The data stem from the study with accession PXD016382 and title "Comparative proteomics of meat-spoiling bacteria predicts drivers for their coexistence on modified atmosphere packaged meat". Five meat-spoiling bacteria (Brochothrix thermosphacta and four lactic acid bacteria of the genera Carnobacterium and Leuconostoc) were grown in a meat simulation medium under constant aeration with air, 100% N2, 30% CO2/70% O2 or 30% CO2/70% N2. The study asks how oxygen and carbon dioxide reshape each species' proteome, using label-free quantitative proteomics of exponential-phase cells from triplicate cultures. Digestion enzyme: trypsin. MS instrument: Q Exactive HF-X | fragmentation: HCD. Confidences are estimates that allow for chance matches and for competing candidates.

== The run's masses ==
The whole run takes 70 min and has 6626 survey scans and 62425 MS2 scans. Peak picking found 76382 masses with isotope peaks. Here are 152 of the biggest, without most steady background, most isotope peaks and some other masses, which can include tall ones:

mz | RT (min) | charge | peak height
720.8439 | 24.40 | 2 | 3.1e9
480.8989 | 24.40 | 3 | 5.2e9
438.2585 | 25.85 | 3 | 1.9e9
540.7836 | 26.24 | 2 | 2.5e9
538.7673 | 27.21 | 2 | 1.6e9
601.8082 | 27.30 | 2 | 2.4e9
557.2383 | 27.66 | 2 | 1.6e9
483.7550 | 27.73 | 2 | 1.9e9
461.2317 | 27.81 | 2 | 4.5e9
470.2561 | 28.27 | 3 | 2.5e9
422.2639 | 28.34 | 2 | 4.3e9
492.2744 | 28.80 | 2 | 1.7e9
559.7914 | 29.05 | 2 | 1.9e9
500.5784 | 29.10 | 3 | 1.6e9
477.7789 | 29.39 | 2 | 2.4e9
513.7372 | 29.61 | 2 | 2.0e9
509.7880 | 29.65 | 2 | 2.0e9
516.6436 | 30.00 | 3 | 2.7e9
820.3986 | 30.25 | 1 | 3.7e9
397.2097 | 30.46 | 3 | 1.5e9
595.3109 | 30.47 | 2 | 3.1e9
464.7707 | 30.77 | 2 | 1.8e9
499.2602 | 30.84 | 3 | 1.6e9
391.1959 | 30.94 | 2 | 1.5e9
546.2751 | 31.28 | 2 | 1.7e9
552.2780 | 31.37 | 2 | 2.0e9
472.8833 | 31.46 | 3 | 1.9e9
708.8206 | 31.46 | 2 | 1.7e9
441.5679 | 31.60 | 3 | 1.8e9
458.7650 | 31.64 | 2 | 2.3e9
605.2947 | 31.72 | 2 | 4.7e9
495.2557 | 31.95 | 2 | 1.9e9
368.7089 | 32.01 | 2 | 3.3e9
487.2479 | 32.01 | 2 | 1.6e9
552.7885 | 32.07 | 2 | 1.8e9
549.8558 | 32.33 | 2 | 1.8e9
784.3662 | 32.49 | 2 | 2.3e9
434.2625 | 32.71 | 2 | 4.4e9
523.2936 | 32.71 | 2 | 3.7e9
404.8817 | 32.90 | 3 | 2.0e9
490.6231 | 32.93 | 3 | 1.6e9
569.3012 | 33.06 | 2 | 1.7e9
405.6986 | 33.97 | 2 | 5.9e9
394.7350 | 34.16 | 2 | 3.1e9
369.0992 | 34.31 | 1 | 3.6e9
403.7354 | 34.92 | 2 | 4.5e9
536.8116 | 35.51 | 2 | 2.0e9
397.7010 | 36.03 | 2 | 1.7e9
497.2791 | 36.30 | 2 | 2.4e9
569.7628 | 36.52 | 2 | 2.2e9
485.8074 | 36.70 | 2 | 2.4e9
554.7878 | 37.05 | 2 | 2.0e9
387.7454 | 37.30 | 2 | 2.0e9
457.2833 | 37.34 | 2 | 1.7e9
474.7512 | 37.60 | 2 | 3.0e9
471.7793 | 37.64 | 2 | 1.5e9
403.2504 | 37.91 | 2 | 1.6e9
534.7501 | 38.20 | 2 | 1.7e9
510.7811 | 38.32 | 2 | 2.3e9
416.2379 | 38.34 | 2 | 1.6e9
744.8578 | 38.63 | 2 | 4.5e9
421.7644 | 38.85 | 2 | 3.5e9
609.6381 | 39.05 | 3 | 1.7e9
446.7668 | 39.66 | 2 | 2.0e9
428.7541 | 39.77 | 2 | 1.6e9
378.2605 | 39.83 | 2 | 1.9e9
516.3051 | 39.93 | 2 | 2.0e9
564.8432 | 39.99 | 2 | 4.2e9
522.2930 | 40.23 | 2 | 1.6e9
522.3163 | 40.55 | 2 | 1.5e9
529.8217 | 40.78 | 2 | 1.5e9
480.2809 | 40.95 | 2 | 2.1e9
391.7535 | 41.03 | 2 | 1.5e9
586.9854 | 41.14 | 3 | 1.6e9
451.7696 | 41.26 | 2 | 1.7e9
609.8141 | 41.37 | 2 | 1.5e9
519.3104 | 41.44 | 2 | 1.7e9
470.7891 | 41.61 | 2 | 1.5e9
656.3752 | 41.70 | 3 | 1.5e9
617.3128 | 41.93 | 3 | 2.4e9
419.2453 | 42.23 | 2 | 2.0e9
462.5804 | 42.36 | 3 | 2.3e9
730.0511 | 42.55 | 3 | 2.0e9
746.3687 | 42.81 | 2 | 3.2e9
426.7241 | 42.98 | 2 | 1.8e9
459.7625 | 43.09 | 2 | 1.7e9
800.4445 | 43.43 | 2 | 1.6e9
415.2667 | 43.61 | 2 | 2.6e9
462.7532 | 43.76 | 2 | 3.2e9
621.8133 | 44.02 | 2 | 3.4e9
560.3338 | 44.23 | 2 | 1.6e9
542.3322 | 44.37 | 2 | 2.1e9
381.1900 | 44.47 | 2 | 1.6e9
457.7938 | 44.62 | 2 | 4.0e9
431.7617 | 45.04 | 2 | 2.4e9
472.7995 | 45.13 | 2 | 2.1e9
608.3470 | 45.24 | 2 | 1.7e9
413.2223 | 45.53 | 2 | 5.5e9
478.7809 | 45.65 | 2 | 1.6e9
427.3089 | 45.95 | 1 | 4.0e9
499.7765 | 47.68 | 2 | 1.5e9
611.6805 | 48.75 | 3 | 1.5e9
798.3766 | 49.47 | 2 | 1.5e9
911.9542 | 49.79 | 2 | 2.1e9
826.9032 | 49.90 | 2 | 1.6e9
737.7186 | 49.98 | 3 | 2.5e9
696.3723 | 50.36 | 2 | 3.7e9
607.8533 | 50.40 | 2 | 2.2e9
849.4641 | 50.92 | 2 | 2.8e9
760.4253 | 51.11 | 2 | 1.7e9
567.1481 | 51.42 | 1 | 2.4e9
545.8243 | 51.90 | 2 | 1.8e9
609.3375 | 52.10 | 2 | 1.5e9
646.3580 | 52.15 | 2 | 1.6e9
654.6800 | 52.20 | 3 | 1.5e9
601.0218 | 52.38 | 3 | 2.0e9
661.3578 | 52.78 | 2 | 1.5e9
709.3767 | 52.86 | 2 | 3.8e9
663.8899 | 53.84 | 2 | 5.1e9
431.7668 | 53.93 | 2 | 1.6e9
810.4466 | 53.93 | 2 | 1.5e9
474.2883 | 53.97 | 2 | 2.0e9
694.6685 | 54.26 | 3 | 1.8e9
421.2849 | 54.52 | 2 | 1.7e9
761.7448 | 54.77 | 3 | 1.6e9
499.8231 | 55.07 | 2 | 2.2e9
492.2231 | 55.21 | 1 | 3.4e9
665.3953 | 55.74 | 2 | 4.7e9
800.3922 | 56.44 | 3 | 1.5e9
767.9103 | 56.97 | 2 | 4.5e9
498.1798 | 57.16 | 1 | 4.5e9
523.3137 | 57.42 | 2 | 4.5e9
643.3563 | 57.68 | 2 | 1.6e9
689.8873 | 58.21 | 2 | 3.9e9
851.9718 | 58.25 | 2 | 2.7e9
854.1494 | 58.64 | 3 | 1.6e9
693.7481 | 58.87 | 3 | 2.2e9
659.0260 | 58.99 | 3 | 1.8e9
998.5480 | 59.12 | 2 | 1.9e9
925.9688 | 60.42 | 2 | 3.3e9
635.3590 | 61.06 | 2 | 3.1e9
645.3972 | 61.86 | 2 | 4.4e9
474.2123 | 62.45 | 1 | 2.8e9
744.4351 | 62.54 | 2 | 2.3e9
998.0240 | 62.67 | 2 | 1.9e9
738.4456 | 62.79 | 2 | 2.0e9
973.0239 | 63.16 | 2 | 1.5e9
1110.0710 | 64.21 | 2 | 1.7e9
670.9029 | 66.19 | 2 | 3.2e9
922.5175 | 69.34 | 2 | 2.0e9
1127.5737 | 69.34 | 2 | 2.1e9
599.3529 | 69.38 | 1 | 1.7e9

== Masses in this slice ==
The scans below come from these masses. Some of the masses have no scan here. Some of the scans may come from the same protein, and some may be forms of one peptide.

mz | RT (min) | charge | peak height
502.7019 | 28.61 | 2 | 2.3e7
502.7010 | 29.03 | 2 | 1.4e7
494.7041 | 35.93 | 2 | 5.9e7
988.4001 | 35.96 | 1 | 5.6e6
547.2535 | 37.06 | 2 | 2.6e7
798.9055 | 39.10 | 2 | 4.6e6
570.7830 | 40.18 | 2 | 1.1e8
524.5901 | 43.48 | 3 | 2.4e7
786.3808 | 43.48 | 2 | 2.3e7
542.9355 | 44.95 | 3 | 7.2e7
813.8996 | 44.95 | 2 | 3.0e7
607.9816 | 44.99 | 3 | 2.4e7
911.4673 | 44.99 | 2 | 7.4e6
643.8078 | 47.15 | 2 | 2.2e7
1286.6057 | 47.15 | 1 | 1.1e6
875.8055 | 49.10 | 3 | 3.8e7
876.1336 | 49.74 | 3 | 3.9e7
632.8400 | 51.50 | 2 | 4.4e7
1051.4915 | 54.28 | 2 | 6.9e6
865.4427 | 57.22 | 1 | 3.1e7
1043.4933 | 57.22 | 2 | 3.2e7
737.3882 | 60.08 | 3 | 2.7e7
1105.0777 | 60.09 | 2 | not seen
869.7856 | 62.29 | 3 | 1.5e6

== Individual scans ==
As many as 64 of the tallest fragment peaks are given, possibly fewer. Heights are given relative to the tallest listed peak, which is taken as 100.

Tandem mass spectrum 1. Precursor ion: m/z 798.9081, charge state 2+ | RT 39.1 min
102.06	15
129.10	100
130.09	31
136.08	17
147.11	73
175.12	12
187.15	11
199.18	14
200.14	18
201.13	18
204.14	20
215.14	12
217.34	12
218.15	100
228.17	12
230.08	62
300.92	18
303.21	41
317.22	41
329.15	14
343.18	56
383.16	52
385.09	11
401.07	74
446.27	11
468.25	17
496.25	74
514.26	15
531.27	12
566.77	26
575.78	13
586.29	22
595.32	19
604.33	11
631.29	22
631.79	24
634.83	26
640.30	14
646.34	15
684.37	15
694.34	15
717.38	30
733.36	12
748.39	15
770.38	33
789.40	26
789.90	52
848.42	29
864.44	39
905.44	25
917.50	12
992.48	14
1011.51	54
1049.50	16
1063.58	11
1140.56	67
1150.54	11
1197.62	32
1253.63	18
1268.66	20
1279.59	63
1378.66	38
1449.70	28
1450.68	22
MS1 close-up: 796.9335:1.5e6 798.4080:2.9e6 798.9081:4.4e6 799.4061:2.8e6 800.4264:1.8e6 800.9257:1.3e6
Annotation: 1140.56 [y9]; 230.08 [b2]; 1011.51 [y8]; 789.90 [prec-H2O^2]; 864.44 [y7]; 634.83 [y10^2]; 586.29 [b5]; 1268.66 [y10]; 136.08 [imm(Y)]; 1049.50 [b9-NH3]; 694.34 [y5]; 102.06 [imm(E)]; 684.37 [y11^2]; 329.15 [b3]; 531.27 [y4]; 175.12 [y1]; 733.36 [b6]
Best match: DNVKEFGLYNQNR
How sure: 90%

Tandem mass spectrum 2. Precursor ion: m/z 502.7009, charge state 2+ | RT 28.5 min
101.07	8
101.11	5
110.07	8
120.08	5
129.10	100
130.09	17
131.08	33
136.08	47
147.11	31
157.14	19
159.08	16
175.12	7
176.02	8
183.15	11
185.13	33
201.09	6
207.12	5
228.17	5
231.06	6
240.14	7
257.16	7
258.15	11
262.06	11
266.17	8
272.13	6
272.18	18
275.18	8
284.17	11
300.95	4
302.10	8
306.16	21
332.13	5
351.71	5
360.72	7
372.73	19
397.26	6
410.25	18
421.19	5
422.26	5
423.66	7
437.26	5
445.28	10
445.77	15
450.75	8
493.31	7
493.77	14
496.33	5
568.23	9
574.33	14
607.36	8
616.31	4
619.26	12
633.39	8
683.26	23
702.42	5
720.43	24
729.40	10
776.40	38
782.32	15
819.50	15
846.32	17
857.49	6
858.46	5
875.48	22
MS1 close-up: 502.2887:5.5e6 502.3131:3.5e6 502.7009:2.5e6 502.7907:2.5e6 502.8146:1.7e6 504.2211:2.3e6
Annotation: 136.08 [imm(Y)]; 131.08 [a2]; 683.26 [y5]; 306.16 [y2]; 846.32 [y6]; 159.08 [b2]; 782.32 [y6-CH4SO]; 619.26 [y5-CH4SO]; 568.23 [y4]; 175.12 [y1]; 423.66 [y6^2]; 421.19 [y3]
Best match: SAYDM[Oxidation]DMR
How sure: 99%

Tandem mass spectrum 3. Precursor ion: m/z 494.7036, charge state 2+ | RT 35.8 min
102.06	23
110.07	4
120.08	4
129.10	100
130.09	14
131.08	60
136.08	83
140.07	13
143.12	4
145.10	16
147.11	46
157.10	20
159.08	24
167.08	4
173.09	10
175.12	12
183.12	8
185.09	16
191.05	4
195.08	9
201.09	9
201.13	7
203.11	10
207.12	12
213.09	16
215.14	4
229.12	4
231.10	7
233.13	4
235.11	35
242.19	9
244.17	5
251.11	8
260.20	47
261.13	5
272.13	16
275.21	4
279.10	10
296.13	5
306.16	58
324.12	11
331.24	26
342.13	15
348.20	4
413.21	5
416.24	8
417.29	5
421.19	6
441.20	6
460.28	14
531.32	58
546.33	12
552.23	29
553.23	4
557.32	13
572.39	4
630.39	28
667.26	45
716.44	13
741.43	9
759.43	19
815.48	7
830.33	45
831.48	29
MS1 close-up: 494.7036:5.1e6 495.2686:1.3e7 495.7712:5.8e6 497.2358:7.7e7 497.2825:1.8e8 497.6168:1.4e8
Against scan 2, the neutral mass is about 15.99 Da lighter. Shared peaks include that scan's b2, y1, y2 and y3. Moved by the same mass: that scan's y4 to 552.23, y5 to 667.26, y6 to 830.33.
Annotation: 136.08 [imm(Y)]; 131.08 [a2]; 306.16 [y2]; 667.26 [y5]; 830.33 [y6]; 552.23 [y4]; 159.08 [b2]; 175.12 [y1]; 421.19 [y3]
Best match: SAYDMDMR
How sure: 99%
Probable co-eluting peptide: ETEVAEALK (2+, m/z 495.27): 147.11 [y1]; 231.10 [b2]; 260.20 [y2]; 331.24 [y3]; 460.28 [y4]; 531.32 [y5]; 630.39 [y6]; 759.43 [y7]

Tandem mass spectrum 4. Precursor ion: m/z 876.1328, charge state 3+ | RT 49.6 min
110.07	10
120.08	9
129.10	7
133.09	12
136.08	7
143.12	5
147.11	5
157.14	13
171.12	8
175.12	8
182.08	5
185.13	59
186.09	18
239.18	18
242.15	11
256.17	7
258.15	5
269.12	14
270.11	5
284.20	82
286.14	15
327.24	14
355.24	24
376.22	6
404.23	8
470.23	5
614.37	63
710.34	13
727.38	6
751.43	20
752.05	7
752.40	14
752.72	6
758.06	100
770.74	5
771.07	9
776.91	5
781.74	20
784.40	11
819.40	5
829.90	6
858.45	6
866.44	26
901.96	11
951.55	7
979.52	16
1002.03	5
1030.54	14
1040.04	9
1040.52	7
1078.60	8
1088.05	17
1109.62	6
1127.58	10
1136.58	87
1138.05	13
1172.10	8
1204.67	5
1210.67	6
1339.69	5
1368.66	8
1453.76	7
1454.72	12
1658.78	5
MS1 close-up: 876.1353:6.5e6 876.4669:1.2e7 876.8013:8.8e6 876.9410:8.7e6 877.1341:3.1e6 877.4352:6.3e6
Annotation: 1136.58 [y21^2]; 284.20 [b3]; 614.37 [y5]; 185.13 [b2]; 355.24 [b4]; 781.74 [y22^3]; 751.43 [y6]; 1088.05 [y20^2]; 1030.54 [y19^2]; 327.24 [a4]; 157.14 [a2]; 242.15 [internal AVA]; 901.96 [y16^2]; 1127.58 [y21-H2O^2]; 110.07 [imm(H)]; 175.12 [y1]; 171.12 [internal AV]; 404.23 [y3]; 1172.10 [y22^2]; 1453.76 [y13]; 951.55 [y8]; 136.08 [imm(Y)]; 1210.67 [y11]; 376.22 [y6^2]; 727.38 [y13^2]; 858.45 [y15^2]; 1109.62 [y10]; 270.11 [internal PN[Deamidated]G]; 258.15 [internal GSI]; 470.23 [internal PN[Deamidated]GSI]; 1002.03 [y18^2]; 776.91 [y14^2]; 143.12 [internal AV-CO]
Best match: LAVAPN[Deamidated]GSISYVNETSASLHPITQR
How sure: 99%

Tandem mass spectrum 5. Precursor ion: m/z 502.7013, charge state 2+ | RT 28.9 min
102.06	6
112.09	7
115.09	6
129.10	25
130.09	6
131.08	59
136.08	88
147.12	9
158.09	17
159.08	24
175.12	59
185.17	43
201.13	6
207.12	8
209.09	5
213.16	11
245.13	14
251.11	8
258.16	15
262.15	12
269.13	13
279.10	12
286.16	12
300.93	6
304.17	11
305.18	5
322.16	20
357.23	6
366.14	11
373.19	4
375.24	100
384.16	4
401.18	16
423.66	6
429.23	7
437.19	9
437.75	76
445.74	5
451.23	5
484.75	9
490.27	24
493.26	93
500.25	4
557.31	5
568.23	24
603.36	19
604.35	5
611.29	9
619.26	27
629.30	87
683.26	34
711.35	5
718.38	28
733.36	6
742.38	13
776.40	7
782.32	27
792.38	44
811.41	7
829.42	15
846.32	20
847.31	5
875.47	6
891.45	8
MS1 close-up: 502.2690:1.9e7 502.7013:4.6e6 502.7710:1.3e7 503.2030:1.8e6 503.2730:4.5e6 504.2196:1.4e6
Same precursor as scan 2 and at about the same time. A modification may sit on another residue here, which would move the fragments between the two sites. Shared peaks include that scan's b2, y1, y4, y5, y6 and y6^2.
Annotation: 136.08 [imm(Y)]; 131.08 [a2]; 175.12 [y1]; 683.26 [y5]; 619.26 [y5-CH4SO]; 782.32 [y6-CH4SO]; 568.23 [y4]; 159.08 [b2]; 322.16 [y2]; 846.32 [y6]; 158.09 [y1-NH3]; 258.16 [y2-CH4SO]; 437.19 [y3]; 112.09 [imm(R-NH3)]; 423.66 [y6^2]; 373.19 [y3-CH4SO]
Best match: SAYDMDM[Oxidation]R
How sure: 99%
Probable co-eluting peptide: ERDIDLSR (2+, m/z 502.27): 262.15 [y2]; 286.16 [b2]; 375.24 [y3]; 401.18 [b3]; 490.27 [y4]; 603.36 [y5]; 629.30 [b5]; 718.38 [y6]; 742.38 [b6]; 829.42 [b7]

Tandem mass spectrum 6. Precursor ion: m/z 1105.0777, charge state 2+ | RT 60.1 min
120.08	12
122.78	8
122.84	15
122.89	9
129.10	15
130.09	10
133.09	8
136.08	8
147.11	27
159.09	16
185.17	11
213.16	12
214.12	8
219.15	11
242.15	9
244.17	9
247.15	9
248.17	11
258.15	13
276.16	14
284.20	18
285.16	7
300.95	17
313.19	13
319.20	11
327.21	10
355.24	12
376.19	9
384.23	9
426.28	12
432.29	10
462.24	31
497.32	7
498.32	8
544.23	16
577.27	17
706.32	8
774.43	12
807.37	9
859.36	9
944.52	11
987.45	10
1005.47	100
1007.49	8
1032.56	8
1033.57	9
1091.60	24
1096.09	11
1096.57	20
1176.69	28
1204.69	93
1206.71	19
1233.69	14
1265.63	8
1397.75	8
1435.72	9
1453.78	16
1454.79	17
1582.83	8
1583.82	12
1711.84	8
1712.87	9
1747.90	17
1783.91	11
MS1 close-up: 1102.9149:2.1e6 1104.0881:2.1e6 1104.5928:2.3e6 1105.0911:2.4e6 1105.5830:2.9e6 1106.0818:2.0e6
Annotation: 1005.47 [y8]; 1204.69 [b10]; 462.24 [y3]; 1176.69 [a10]; 147.11 [y1]; 1091.60 [b9]; 1096.57 [prec-NH3^2]; 577.27 [y4]; 1747.90 [b15]; 544.23 [internal PTTED]; 159.09 [imm(W)]; 129.10 [y1-H2O]; 276.16 [y2]; 258.15 [y2-H2O]; 774.43 [b6]; 120.08 [imm(F)]; 1096.09 [prec-H2O^2]; 944.52 [b8]; 987.45 [y8-H2O]; 130.09 [y1-NH3]; 807.37 [y6]; 1435.72 [y12]; 498.32 [b4]; 1265.63 [y10]; 706.32 [y5]; 1711.84 [y14]
Best match: VRELFEGIFIPTTEDWEK
How sure: 99%

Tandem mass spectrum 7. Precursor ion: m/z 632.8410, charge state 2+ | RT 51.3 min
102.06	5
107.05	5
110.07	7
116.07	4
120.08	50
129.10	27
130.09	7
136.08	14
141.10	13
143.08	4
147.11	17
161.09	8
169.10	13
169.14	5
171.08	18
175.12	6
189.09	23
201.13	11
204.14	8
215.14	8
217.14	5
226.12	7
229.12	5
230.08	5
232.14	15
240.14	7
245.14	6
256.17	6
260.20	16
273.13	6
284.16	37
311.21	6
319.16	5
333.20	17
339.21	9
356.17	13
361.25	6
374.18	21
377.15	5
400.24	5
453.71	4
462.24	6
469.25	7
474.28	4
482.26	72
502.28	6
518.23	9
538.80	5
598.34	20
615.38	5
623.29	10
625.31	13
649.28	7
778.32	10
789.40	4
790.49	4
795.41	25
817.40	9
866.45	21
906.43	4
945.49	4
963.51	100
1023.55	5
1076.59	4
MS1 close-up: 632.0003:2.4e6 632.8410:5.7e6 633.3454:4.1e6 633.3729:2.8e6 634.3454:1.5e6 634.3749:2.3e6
Annotation: 963.51 [y8]; 482.26 [y8^2]; 284.16 [b3-H2O]; 129.10 [y1-H2O]; 795.41 [y6]; 189.09 [b2]; 866.45 [y7]; 171.08 [b2-H2O]; 333.20 [y2]; 147.11 [y1]; 136.08 [imm(Y)]; 625.31 [y4]; 141.10 [internal PA-CO]; 169.10 [internal PA]; 339.21 [internal IPAG]; 215.14 [internal TI]; 161.09 [a2]; 130.09 [y1-NH3]; 226.12 [internal PAG]; 502.28 [internal PAGLY]; 462.24 [y3]; 102.06 [imm(E)]; 538.80 [y9^2]; 945.49 [y8-H2O]; 1076.59 [y9]
Best match: STIPAGLYEWK
How sure: 99%

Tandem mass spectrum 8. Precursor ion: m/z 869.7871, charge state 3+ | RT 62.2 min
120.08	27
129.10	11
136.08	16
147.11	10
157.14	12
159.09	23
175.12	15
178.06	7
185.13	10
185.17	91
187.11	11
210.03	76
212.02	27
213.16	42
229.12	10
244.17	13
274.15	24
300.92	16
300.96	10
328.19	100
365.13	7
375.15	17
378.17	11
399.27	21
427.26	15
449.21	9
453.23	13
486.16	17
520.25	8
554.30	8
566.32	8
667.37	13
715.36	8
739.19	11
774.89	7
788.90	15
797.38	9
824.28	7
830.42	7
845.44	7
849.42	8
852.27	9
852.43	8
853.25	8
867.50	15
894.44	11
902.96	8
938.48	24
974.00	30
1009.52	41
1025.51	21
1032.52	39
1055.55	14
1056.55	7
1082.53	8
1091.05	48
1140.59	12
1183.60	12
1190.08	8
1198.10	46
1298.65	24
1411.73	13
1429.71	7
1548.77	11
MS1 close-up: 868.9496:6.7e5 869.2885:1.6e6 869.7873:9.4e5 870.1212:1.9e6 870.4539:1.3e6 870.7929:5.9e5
Annotation: 328.19 [b3]; 185.17 [a2]; 1091.05 [y19^2]; 1198.10 [y21^2]; 213.16 [b2]; 1009.52 [y18^2]; 974.00 [y17^2]; 120.08 [imm(F)]; 1298.65 [y11]; 938.48 [y16^2]; 136.08 [imm(Y)]; 427.26 [b4]; 175.12 [y1]; 867.50 [y7]; 1055.55 [y9]; 1411.73 [y12]; 667.37 [y5]; 453.23 [y3]; 1140.59 [y20^2]; 1183.60 [y10]; 378.17 [internal DVY]; 1548.77 [y13]; 894.44 [y15-NH3^2]; 229.12 [internal ID]; 449.21 [internal DVYA]; 566.32 [y4]; 1082.53 [y19-NH3^2]; 902.96 [y15^2]; 830.42 [y14-NH3^2]; 774.89 [y13^2]
Best match: VIDVYAAAQQHIDQGMSLTLFMR
How sure: 99%

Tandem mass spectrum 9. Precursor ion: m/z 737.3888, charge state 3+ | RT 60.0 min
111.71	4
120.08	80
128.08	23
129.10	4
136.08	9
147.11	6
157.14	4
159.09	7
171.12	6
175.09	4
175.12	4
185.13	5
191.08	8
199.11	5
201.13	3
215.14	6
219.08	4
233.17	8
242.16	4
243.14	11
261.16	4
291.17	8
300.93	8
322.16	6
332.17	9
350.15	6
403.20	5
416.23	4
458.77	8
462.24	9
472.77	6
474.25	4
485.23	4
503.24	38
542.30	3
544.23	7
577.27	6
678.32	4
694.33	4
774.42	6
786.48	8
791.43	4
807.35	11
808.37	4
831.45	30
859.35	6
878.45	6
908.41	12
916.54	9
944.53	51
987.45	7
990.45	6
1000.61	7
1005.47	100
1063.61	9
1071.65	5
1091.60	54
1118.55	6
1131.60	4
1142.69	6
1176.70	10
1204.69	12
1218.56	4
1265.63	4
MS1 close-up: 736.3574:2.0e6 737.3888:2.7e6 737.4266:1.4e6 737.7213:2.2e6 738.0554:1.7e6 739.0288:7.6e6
Annotation: 1005.47 [y8]; 120.08 [imm(F)]; 1091.60 [b9]; 944.53 [b8]; 503.24 [y8^2]; 831.45 [b7]; 1204.69 [b10]; 908.41 [y7]; 243.14 [internal EL]; 807.35 [y6]; 1176.70 [a10]; 462.24 [y3]; 916.54 [a8]; 1063.61 [a9]; 233.17 [internal LF-CO]; 544.23 [internal PTTED]; 987.45 [y8-H2O]; 159.09 [imm(W)]; 774.42 [b6]; 215.14 [internal EL-CO]; 577.27 [y4]; 147.11 [y1]; 472.77 [b8^2]; 1118.55 [y9]; 171.12 [internal GI]; 199.11 [internal PT]; 129.10 [y1-H2O]; 1265.63 [y10]; 416.23 [b7^2]; 261.16 [internal LF]
Best match: VRELFEGIFIPTTEDWEK isolated at M+1
How sure: 99%

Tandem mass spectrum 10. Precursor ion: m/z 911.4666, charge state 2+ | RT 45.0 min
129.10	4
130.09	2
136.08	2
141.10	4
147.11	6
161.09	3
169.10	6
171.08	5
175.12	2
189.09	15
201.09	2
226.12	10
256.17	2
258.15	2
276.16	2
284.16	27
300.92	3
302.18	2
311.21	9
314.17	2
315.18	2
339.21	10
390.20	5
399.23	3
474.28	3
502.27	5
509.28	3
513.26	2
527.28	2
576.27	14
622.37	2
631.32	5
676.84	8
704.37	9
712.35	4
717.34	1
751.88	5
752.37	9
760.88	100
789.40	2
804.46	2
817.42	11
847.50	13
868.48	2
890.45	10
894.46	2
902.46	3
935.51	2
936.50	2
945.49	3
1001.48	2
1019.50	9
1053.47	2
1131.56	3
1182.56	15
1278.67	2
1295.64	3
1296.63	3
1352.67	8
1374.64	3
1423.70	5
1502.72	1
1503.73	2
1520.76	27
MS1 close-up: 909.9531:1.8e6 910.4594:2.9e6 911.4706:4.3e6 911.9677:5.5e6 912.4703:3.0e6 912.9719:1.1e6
Compared with scan 7, the neutral mass is about 557.25 Da heavier. The peaks in common include scan 7's b2 and y1. Shifted by that mass: that scan's y2 to 890.45 (y7 here), y3 to 1019.50 (y8 here), y4 to 1182.56 (y9 here), y6 to 1352.67 (y11 here), y7 to 1423.70 (y12 here).
Annotation: 760.88 [y13^2]; 1520.76 [y13]; 284.16 [b3-H2O]; 189.09 [b2]; 1182.56 [y9]; 576.27 [y5]; 817.42 [y14^2]; 339.21 [internal IPAG]; 890.45 [y7]; 226.12 [internal PAG]; 1019.50 [y8]; 704.37 [y6]; 752.37 [y13-NH3^2]; 676.84 [y11^2]; 1352.67 [y11]; 169.10 [internal PA]; 147.11 [y1]; 390.20 [y3]; 171.08 [b2-H2O]; 631.32 [internal PAGLYE]; 1423.70 [y12]; 751.88 [y13-H2O^2]; 502.27 [internal PAGLY]; 712.35 [y12^2]; 141.10 [internal PA-CO]; 129.10 [y1-H2O]; 1295.64 [y10]; 161.09 [a2]; 902.46 [prec-H2O^2]; 399.23 [b4]; 509.28 [b6-H2O]; 302.18 [b3]; 276.16 [y2]; 130.09 [y1-NH3]; 136.08 [imm(Y)]; 258.15 [y2-H2O]; 622.37 [b7-H2O]; 1503.73 [y13-NH3]; 1001.48 [y8-H2O]; 315.18 [internal WK]
Best match: STIPAGLYEWKGENEK
How sure: 99%

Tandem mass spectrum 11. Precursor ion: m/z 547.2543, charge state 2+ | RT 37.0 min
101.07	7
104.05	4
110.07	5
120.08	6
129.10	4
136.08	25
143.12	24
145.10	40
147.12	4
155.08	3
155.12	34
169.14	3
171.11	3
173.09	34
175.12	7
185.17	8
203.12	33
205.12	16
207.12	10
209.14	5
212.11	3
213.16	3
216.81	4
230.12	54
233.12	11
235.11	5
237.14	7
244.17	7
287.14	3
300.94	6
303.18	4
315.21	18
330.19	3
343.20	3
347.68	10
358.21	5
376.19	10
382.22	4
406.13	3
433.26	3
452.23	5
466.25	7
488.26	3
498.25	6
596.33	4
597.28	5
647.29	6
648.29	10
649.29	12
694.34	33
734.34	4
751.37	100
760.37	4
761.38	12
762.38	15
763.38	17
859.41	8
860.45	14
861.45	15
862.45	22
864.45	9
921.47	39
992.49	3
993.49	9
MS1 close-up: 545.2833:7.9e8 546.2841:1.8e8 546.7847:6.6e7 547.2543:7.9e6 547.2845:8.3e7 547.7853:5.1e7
Annotation: 136.08 [imm(Y)]; 207.12 [a2]; 120.08 [imm(F)]; 235.11 [b2]; 147.12 [y1]
Best match: YATGEYFDK
How sure: 85%
Could also be: other (confidence 15%)

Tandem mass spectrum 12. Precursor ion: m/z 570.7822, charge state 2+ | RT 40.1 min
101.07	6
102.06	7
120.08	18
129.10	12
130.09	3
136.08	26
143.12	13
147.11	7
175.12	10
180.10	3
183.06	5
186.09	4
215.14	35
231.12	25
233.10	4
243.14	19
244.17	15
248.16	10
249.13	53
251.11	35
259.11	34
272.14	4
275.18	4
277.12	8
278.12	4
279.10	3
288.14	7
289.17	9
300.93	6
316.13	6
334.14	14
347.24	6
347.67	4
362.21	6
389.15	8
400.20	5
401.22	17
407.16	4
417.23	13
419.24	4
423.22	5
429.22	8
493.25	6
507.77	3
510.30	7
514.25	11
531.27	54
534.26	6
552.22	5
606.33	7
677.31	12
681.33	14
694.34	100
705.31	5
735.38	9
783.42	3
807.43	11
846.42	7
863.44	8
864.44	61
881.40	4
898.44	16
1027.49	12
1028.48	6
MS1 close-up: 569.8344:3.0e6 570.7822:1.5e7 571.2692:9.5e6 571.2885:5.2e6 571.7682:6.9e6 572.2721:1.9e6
Compared with scan 1, the neutral mass is about 456.25 Da lighter. Shared peaks include that scan's y1, y4, y5 and y7.
Annotation: 694.34 [y5]; 864.44 [y7]; 531.27 [y4]; 249.13 [a2]; 259.11 [b2-H2O]; 136.08 [imm(Y)]; 120.08 [imm(F)]; 334.14 [b3]; 417.23 [y3]; 677.31 [y5-NH3]; 807.43 [y6]; 514.25 [y4-NH3]; 175.12 [y1]; 289.17 [y2]; 277.12 [b2]; 429.22 [b4-H2O]; 102.06 [a1]; 316.13 [b3-H2O]; 101.07 [imm(Q)]; 400.20 [y3-NH3]; 347.67 [y5^2]; 278.12 [internal YN]; 272.14 [y2-NH3]
Best match: EFGLYNQNR
How sure: 99%
Probable co-eluting peptide: IEDC[Carbamidomethyl]LYVTK (2+, m/z 570.79): 147.11 [y1]; 243.14 [b2]; 248.16 [y2]; 347.24 [y3]; 510.30 [y4]; 783.42 [y6]; 898.44 [y7]; 1027.49 [y8]

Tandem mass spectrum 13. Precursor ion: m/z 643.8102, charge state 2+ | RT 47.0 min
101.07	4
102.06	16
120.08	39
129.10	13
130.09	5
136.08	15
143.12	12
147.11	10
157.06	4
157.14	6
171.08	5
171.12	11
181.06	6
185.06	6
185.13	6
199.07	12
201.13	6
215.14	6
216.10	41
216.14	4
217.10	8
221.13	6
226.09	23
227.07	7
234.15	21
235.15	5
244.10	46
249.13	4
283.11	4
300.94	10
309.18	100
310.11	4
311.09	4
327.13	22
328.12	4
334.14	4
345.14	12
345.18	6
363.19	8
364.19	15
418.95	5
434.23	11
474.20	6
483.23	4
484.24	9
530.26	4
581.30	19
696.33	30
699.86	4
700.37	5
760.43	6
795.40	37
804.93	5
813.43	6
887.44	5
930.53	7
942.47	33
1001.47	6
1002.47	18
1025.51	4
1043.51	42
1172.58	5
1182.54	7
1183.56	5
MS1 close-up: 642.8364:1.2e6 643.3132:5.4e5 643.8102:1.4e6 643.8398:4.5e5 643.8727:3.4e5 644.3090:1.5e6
Annotation: 244.10 [b2]; 1043.51 [y9]; 216.10 [a2]; 120.08 [imm(F)]; 795.40 [y7]; 942.47 [y8]; 696.33 [y6]; 226.09 [b2-H2O]; 327.13 [b3-H2O]; 234.15 [y2]; 581.30 [y5]; 102.06 [imm(E)]; 129.10 [y1-H2O]; 345.14 [b3]; 434.23 [y4]; 147.11 [y1]; 363.19 [y3]; 227.07 [b2-NH3]; 474.20 [b4-H2O]; 345.18 [y3-H2O]; 221.13 [internal TF-CO]; 130.09 [y1-NH3]; 249.13 [internal TF]; 1025.51 [y9-H2O]; 334.14 [internal DFA]; 216.14 [y2-H2O]; 328.12 [b3-NH3]
Best match: NETFVDFAESK
How sure: 99%

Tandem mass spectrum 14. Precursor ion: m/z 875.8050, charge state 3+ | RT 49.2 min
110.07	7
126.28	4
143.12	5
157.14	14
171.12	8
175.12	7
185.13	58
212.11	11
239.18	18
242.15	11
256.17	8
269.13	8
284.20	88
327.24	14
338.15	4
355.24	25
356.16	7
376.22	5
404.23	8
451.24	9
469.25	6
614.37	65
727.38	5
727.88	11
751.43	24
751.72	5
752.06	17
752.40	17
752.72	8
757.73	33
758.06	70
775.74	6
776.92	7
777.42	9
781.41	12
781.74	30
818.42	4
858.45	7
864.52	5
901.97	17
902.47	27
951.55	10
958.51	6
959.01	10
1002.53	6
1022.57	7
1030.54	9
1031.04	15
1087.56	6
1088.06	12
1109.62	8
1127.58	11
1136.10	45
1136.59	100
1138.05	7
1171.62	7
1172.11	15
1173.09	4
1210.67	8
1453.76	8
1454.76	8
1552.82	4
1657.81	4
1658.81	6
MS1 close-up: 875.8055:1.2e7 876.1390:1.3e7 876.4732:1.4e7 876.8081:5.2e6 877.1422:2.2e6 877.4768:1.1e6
Relative to scan 4, the neutral mass is about 0.98 Da lighter. Shared peaks include that scan's y10, y11, y13, y13^2, y14^2, y15^2, y16^2 and y19^2. Moved by the same mass, divided by the ion's charge: scan 4's y20^2 to 1087.56, y22^3 to 781.41.
Annotation: 284.20 [b3]; 614.37 [y5]; 185.13 [b2]; 781.74 [y22^3+i]; 902.47 [y16^2+i]; 355.24 [b4]; 751.43 [y6]; 901.97 [y16^2]; 1031.04 [y19^2+i]; 327.24 [a4]; 157.14 [a2]; 1088.06 [y20^2+i]; 781.41 [y22^3]; 212.11 [internal PN]; 242.15 [internal AVA]; 1127.58 [y21-NH3^2]; 959.01 [y17^2+i]; 951.55 [y8]; 777.42 [y14^2+i]; 1030.54 [y19^2]; 404.23 [y3]; 269.13 [internal PNG]; 1454.76 [y13+i]; 1210.67 [y11]; 1109.62 [y10]; 1453.76 [y13]; 171.12 [internal AV]; 356.16 [internal PNGS]; 175.12 [y1]; 110.07 [imm(H)]; 858.45 [y15^2]; 776.92 [y14^2]; 1087.56 [y20^2]; 958.51 [y17^2]; 469.25 [internal PNGSI]; 727.38 [y13^2]; 376.22 [y6^2]; 864.52 [y7]; 143.12 [internal AV-CO]; 1552.82 [y14]
Best match: LAVAPNGSISYVNETSASLHPITQR
How sure: 99%

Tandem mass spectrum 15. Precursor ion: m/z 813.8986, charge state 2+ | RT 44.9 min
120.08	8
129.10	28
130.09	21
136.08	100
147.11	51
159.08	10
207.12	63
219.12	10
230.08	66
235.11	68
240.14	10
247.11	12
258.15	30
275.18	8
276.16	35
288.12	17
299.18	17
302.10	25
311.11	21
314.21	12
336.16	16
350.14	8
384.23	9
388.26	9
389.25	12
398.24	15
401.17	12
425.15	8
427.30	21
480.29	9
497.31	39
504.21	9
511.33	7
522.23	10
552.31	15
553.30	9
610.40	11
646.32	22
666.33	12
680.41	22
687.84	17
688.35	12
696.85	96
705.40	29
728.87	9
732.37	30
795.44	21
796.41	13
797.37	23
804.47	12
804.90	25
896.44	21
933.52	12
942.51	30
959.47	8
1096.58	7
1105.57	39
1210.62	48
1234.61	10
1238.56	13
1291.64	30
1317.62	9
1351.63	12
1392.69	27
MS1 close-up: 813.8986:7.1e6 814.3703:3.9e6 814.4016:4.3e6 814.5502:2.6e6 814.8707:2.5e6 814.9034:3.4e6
Annotation: 136.08 [imm(Y)]; 696.85 [y11^2]; 235.11 [b2]; 207.12 [a2]; 147.11 [y1]; 1105.57 [y8]; 276.16 [y2]; 258.15 [y2-H2O]; 732.37 [y12^2]; 1291.64 [y10]; 942.51 [y7]; 129.10 [y1-H2O]; 1392.69 [y11]; 804.90 [prec-H2O^2]; 646.32 [y10^2]; 680.41 [y5]; 130.09 [y1-NH3]; 795.44 [y6]; 288.12 [internal TGE]; 687.84 [y11-H2O^2]; 336.16 [b3]; 552.31 [y4]; 1238.56 [b10]; 1351.63 [b11]; 389.25 [y3]; 159.08 [internal TG]; 1234.61 [y9]; 522.23 [b5]; 504.21 [b5-H2O]; 350.14 [internal GEY]; 120.08 [imm(F)]
Best match: YATGEYFDKYIEK
How sure: 99%

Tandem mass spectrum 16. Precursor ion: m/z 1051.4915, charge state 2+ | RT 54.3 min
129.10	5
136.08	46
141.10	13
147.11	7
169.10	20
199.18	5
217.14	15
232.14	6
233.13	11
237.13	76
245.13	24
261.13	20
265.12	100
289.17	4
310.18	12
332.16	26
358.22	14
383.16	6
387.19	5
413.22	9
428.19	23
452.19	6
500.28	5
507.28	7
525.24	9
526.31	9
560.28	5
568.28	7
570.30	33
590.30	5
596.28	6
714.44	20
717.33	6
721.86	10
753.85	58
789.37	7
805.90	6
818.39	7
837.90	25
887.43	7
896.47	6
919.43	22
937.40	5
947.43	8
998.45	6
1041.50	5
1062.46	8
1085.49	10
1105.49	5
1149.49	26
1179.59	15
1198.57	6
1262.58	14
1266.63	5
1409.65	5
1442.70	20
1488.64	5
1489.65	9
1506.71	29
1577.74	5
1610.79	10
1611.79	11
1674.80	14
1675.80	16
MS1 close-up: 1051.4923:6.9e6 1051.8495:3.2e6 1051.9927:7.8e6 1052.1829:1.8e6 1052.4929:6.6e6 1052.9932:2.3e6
Annotation: 265.12 [b2]; 237.13 [a2]; 753.85 [y12^2]; 136.08 [imm(Y)]; 570.30 [y4]; 1506.71 [y12]; 1149.49 [y9]; 332.16 [internal YPA]; 837.90 [y14^2]; 245.13 [internal PF]; 428.19 [b3]; 919.43 [y15^2]; 169.10 [internal PA]; 1442.70 [y12-CH4SO]; 261.13 [internal YP]; 1675.80 [y14+i]; 217.14 [internal PF-CO]; 1674.80 [y14]; 1262.58 [y10]; 358.22 [internal PFL]; 141.10 [internal PA-CO]; 310.18 [y2]; 233.13 [internal YP-CO]; 1611.79 [y14-CH4SO+i]; 1085.49 [y9-CH4SO]; 721.86 [y12-CH4SO^2]; 1610.79 [y14-CH4SO]; 525.24 [b4]; 413.22 [internal PAPF]; 1062.46 [y8]; 947.43 [y7]; 818.39 [y6]; 147.11 [y1]; 568.28 [a5]; 887.43 [y15-CH4SO^2]; 789.37 [y13^2]; 805.90 [y14-CH4SO^2]; 596.28 [b5]; 1198.57 [y10-CH4SO]; 717.33 [y5]; 560.28 [internal PFLSD]; 129.10 [y1-H2O]; 1577.74 [y13]; 1409.65 [y11]
Best match: TYYPAPFLSDETM[Oxidation]PYYK
How sure: 99%

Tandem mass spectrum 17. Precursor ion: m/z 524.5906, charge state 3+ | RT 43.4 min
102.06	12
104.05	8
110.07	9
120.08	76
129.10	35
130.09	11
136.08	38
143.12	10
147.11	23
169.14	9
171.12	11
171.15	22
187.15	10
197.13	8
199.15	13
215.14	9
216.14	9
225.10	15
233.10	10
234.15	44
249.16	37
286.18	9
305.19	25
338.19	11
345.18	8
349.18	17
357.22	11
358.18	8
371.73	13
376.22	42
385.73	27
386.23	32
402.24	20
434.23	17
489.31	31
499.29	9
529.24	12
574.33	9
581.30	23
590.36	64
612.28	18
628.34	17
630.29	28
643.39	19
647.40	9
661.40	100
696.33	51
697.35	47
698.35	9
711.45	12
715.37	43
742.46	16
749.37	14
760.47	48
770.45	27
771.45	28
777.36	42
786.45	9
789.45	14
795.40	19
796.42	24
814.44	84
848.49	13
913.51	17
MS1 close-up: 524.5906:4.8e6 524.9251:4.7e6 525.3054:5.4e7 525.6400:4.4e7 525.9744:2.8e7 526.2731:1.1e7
Against scan 13, the neutral mass is about 285.14 Da heavier. Recurring here: that scan's y1, y2, y4, y5, y6 and y7. Shifted by that mass: that scan's b2 to 529.24 (b4 here), b3 to 630.29 (b5 here).
Annotation: 120.08 [imm(F)]; 696.33 [y6]; 234.15 [y2]; 777.36 [b6]; 129.10 [y1-H2O]; 630.29 [b5]; 147.11 [y1]; 581.30 [y5]; 795.40 [y7]; 612.28 [b5-H2O]; 434.23 [y4]; 749.37 [a6]; 529.24 [b4]; 102.06 [a1]; 130.09 [y1-NH3]; 216.14 [y2-H2O]; 345.18 [y3-H2O]
Best match: ERNETFVDFAESK
How sure: 99%
Probable co-eluting peptide: KLEQESVVATLAASK (3+, m/z 525.31): 305.19 [y3]; 376.22 [y4]; 489.31 [y5]; 499.29 [b4]; 590.36 [y6]; 628.34 [b5]; 661.40 [y7]; 715.37 [b6]; 760.47 [y8]; 814.44 [b7]; 913.51 [b8]

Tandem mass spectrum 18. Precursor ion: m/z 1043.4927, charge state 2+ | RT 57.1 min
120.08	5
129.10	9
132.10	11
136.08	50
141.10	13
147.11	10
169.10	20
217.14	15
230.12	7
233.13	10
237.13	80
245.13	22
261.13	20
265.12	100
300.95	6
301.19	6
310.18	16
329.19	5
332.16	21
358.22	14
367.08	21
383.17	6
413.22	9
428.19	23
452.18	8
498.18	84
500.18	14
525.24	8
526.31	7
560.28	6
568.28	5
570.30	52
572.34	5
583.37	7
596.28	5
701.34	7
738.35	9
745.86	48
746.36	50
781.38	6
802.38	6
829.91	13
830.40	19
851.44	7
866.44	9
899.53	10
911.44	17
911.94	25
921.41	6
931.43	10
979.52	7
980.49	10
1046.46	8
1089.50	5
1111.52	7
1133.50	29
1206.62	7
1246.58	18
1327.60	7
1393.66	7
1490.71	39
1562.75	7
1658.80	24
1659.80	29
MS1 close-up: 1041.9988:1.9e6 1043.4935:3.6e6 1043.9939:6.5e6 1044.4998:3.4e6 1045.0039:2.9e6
Relative to scan 16, this peptide measures about 16.00 Da lighter. The peaks in common include scan 16's b2, b3, b4, b5, y1, y2 and y4. Moved by the same mass: that scan's y5 to 701.34, y7 to 931.43, y8 to 1046.46, y9 to 1133.50, y10 to 1246.58.
Annotation: 265.12 [b2]; 237.13 [a2]; 570.30 [y4]; 136.08 [imm(Y)]; 746.36 [y12^2+i]; 745.86 [y12^2]; 1490.71 [y12]; 1133.50 [y9]; 1659.80 [y14+i]; 911.94 [y15^2+i]; 1658.80 [y14]; 428.19 [b3]; 245.13 [internal PF]; 332.16 [internal YPA]; 261.13 [internal YP]; 169.10 [internal PA]; 830.40 [y14^2+i]; 1246.58 [y10]; 911.44 [y15^2]; 310.18 [y2]; 217.14 [internal PF-CO]; 358.22 [internal PFL]; 829.91 [y14^2]; 141.10 [internal PA-CO]; 931.43 [y7]; 233.13 [internal YP-CO]; 147.11 [y1]; 129.10 [y1-H2O]; 413.22 [internal PAPF]; 1046.46 [y8]; 525.24 [b4]; 1393.66 [y11]; 701.34 [y5]; 560.28 [internal PFLSD]; 781.38 [y13^2]; 120.08 [imm(F)]; 568.28 [a5]; 596.28 [b5]
Best match: TYYPAPFLSDETMPYYK
How sure: 99%

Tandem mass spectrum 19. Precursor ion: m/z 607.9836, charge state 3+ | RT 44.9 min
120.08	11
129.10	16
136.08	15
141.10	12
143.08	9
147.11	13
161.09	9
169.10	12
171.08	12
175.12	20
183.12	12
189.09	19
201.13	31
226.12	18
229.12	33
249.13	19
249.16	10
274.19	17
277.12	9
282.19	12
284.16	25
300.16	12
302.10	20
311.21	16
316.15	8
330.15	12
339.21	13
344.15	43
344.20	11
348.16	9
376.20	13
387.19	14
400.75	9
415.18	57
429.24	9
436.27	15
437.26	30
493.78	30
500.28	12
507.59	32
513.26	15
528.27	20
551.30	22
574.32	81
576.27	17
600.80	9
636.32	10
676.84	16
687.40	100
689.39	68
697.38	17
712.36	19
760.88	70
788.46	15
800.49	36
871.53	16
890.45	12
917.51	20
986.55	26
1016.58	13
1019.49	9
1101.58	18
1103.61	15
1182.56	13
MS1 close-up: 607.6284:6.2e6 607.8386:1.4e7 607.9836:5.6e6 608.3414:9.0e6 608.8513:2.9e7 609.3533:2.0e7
The same neutral mass as scan 10, in a different charge state and at about the same time. Shared peaks include that scan's y1, y5, y7, y8, y9, y11^2, y12^2 and y13^2.
Annotation: 760.88 [y13^2]; 507.59 [y13^3]; 284.16 [b3-H2O]; 712.36 [y12^2]; 189.09 [b2]; 576.27 [y5]; 129.10 [y1-H2O]; 676.84 [y11^2]; 136.08 [imm(Y)]; 1182.56 [y9]; 147.11 [y1]; 890.45 [y7]; 171.08 [b2-H2O]; 161.09 [a2]; 1019.49 [y8]
Best match: STIPAGLYEWKGENEK
How sure: 99%
Probable co-eluting peptide: LDDAIIHYVR (2+, m/z 607.84): 175.12 [y1]; 229.12 [b2]; 274.19 [y2]; 344.15 [b3]; 415.18 [b4]; 437.26 [y3]; 528.27 [b5]; 574.32 [y4]; 687.40 [y5]; 800.49 [y6]; 871.53 [y7]; 986.55 [y8]; 1101.58 [y9]

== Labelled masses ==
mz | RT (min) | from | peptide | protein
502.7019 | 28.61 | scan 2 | SAYDM[Oxidation]DMR | nrdE
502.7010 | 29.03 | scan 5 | SAYDMDM[Oxidation]R | nrdE
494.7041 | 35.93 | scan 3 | SAYDMDMR | nrdE
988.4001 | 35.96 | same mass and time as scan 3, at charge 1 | SAYDMDMR | nrdE
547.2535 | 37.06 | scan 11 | YATGEYFDK | nrdE
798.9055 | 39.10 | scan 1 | DNVKEFGLYNQNR | nrdE
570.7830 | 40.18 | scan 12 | EFGLYNQNR | nrdE
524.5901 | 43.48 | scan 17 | ERNETFVDFAESK | nrdE
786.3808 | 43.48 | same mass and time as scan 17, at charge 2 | ERNETFVDFAESK | nrdE
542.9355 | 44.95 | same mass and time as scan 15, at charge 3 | YATGEYFDKYIEK | nrdE
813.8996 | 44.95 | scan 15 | YATGEYFDKYIEK | nrdE
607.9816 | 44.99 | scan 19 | STIPAGLYEWKGENEK | nrdE
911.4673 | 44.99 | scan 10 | STIPAGLYEWKGENEK | nrdE
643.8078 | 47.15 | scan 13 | NETFVDFAESK | nrdE
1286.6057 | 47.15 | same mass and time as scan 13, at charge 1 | NETFVDFAESK | nrdE
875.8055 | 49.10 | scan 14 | LAVAPNGSISYVNETSASLHPITQR | nrdE
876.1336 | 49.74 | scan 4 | LAVAPN[Deamidated]GSISYVNETSASLHPITQR | nrdE
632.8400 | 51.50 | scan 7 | STIPAGLYEWK | nrdE
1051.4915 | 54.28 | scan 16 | TYYPAPFLSDETM[Oxidation]PYYK | nrdE
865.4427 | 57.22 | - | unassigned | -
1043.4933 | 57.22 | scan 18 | TYYPAPFLSDETMPYYK | nrdE
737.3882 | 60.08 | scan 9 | VRELFEGIFIPTTEDWEK isolated at M+1 | nrdE
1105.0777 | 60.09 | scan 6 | VRELFEGIFIPTTEDWEK | nrdE
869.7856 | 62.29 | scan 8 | VIDVYAAAQQHIDQGMSLTLFMR | nrdE

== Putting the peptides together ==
- Scans 1, 2, 3, 4, 5, 6, 7, 8, 9, 10, 11, 12, 13, 14, 15, 16, 17, 18 and 19: 13 peptides of Ribonucleoside-diphosphate reductase (nrdE, A0AAW9JVT6). These scans cover residues 513-538, 547-564, 567-604, 616-640 and 642-680 of its 724 residues.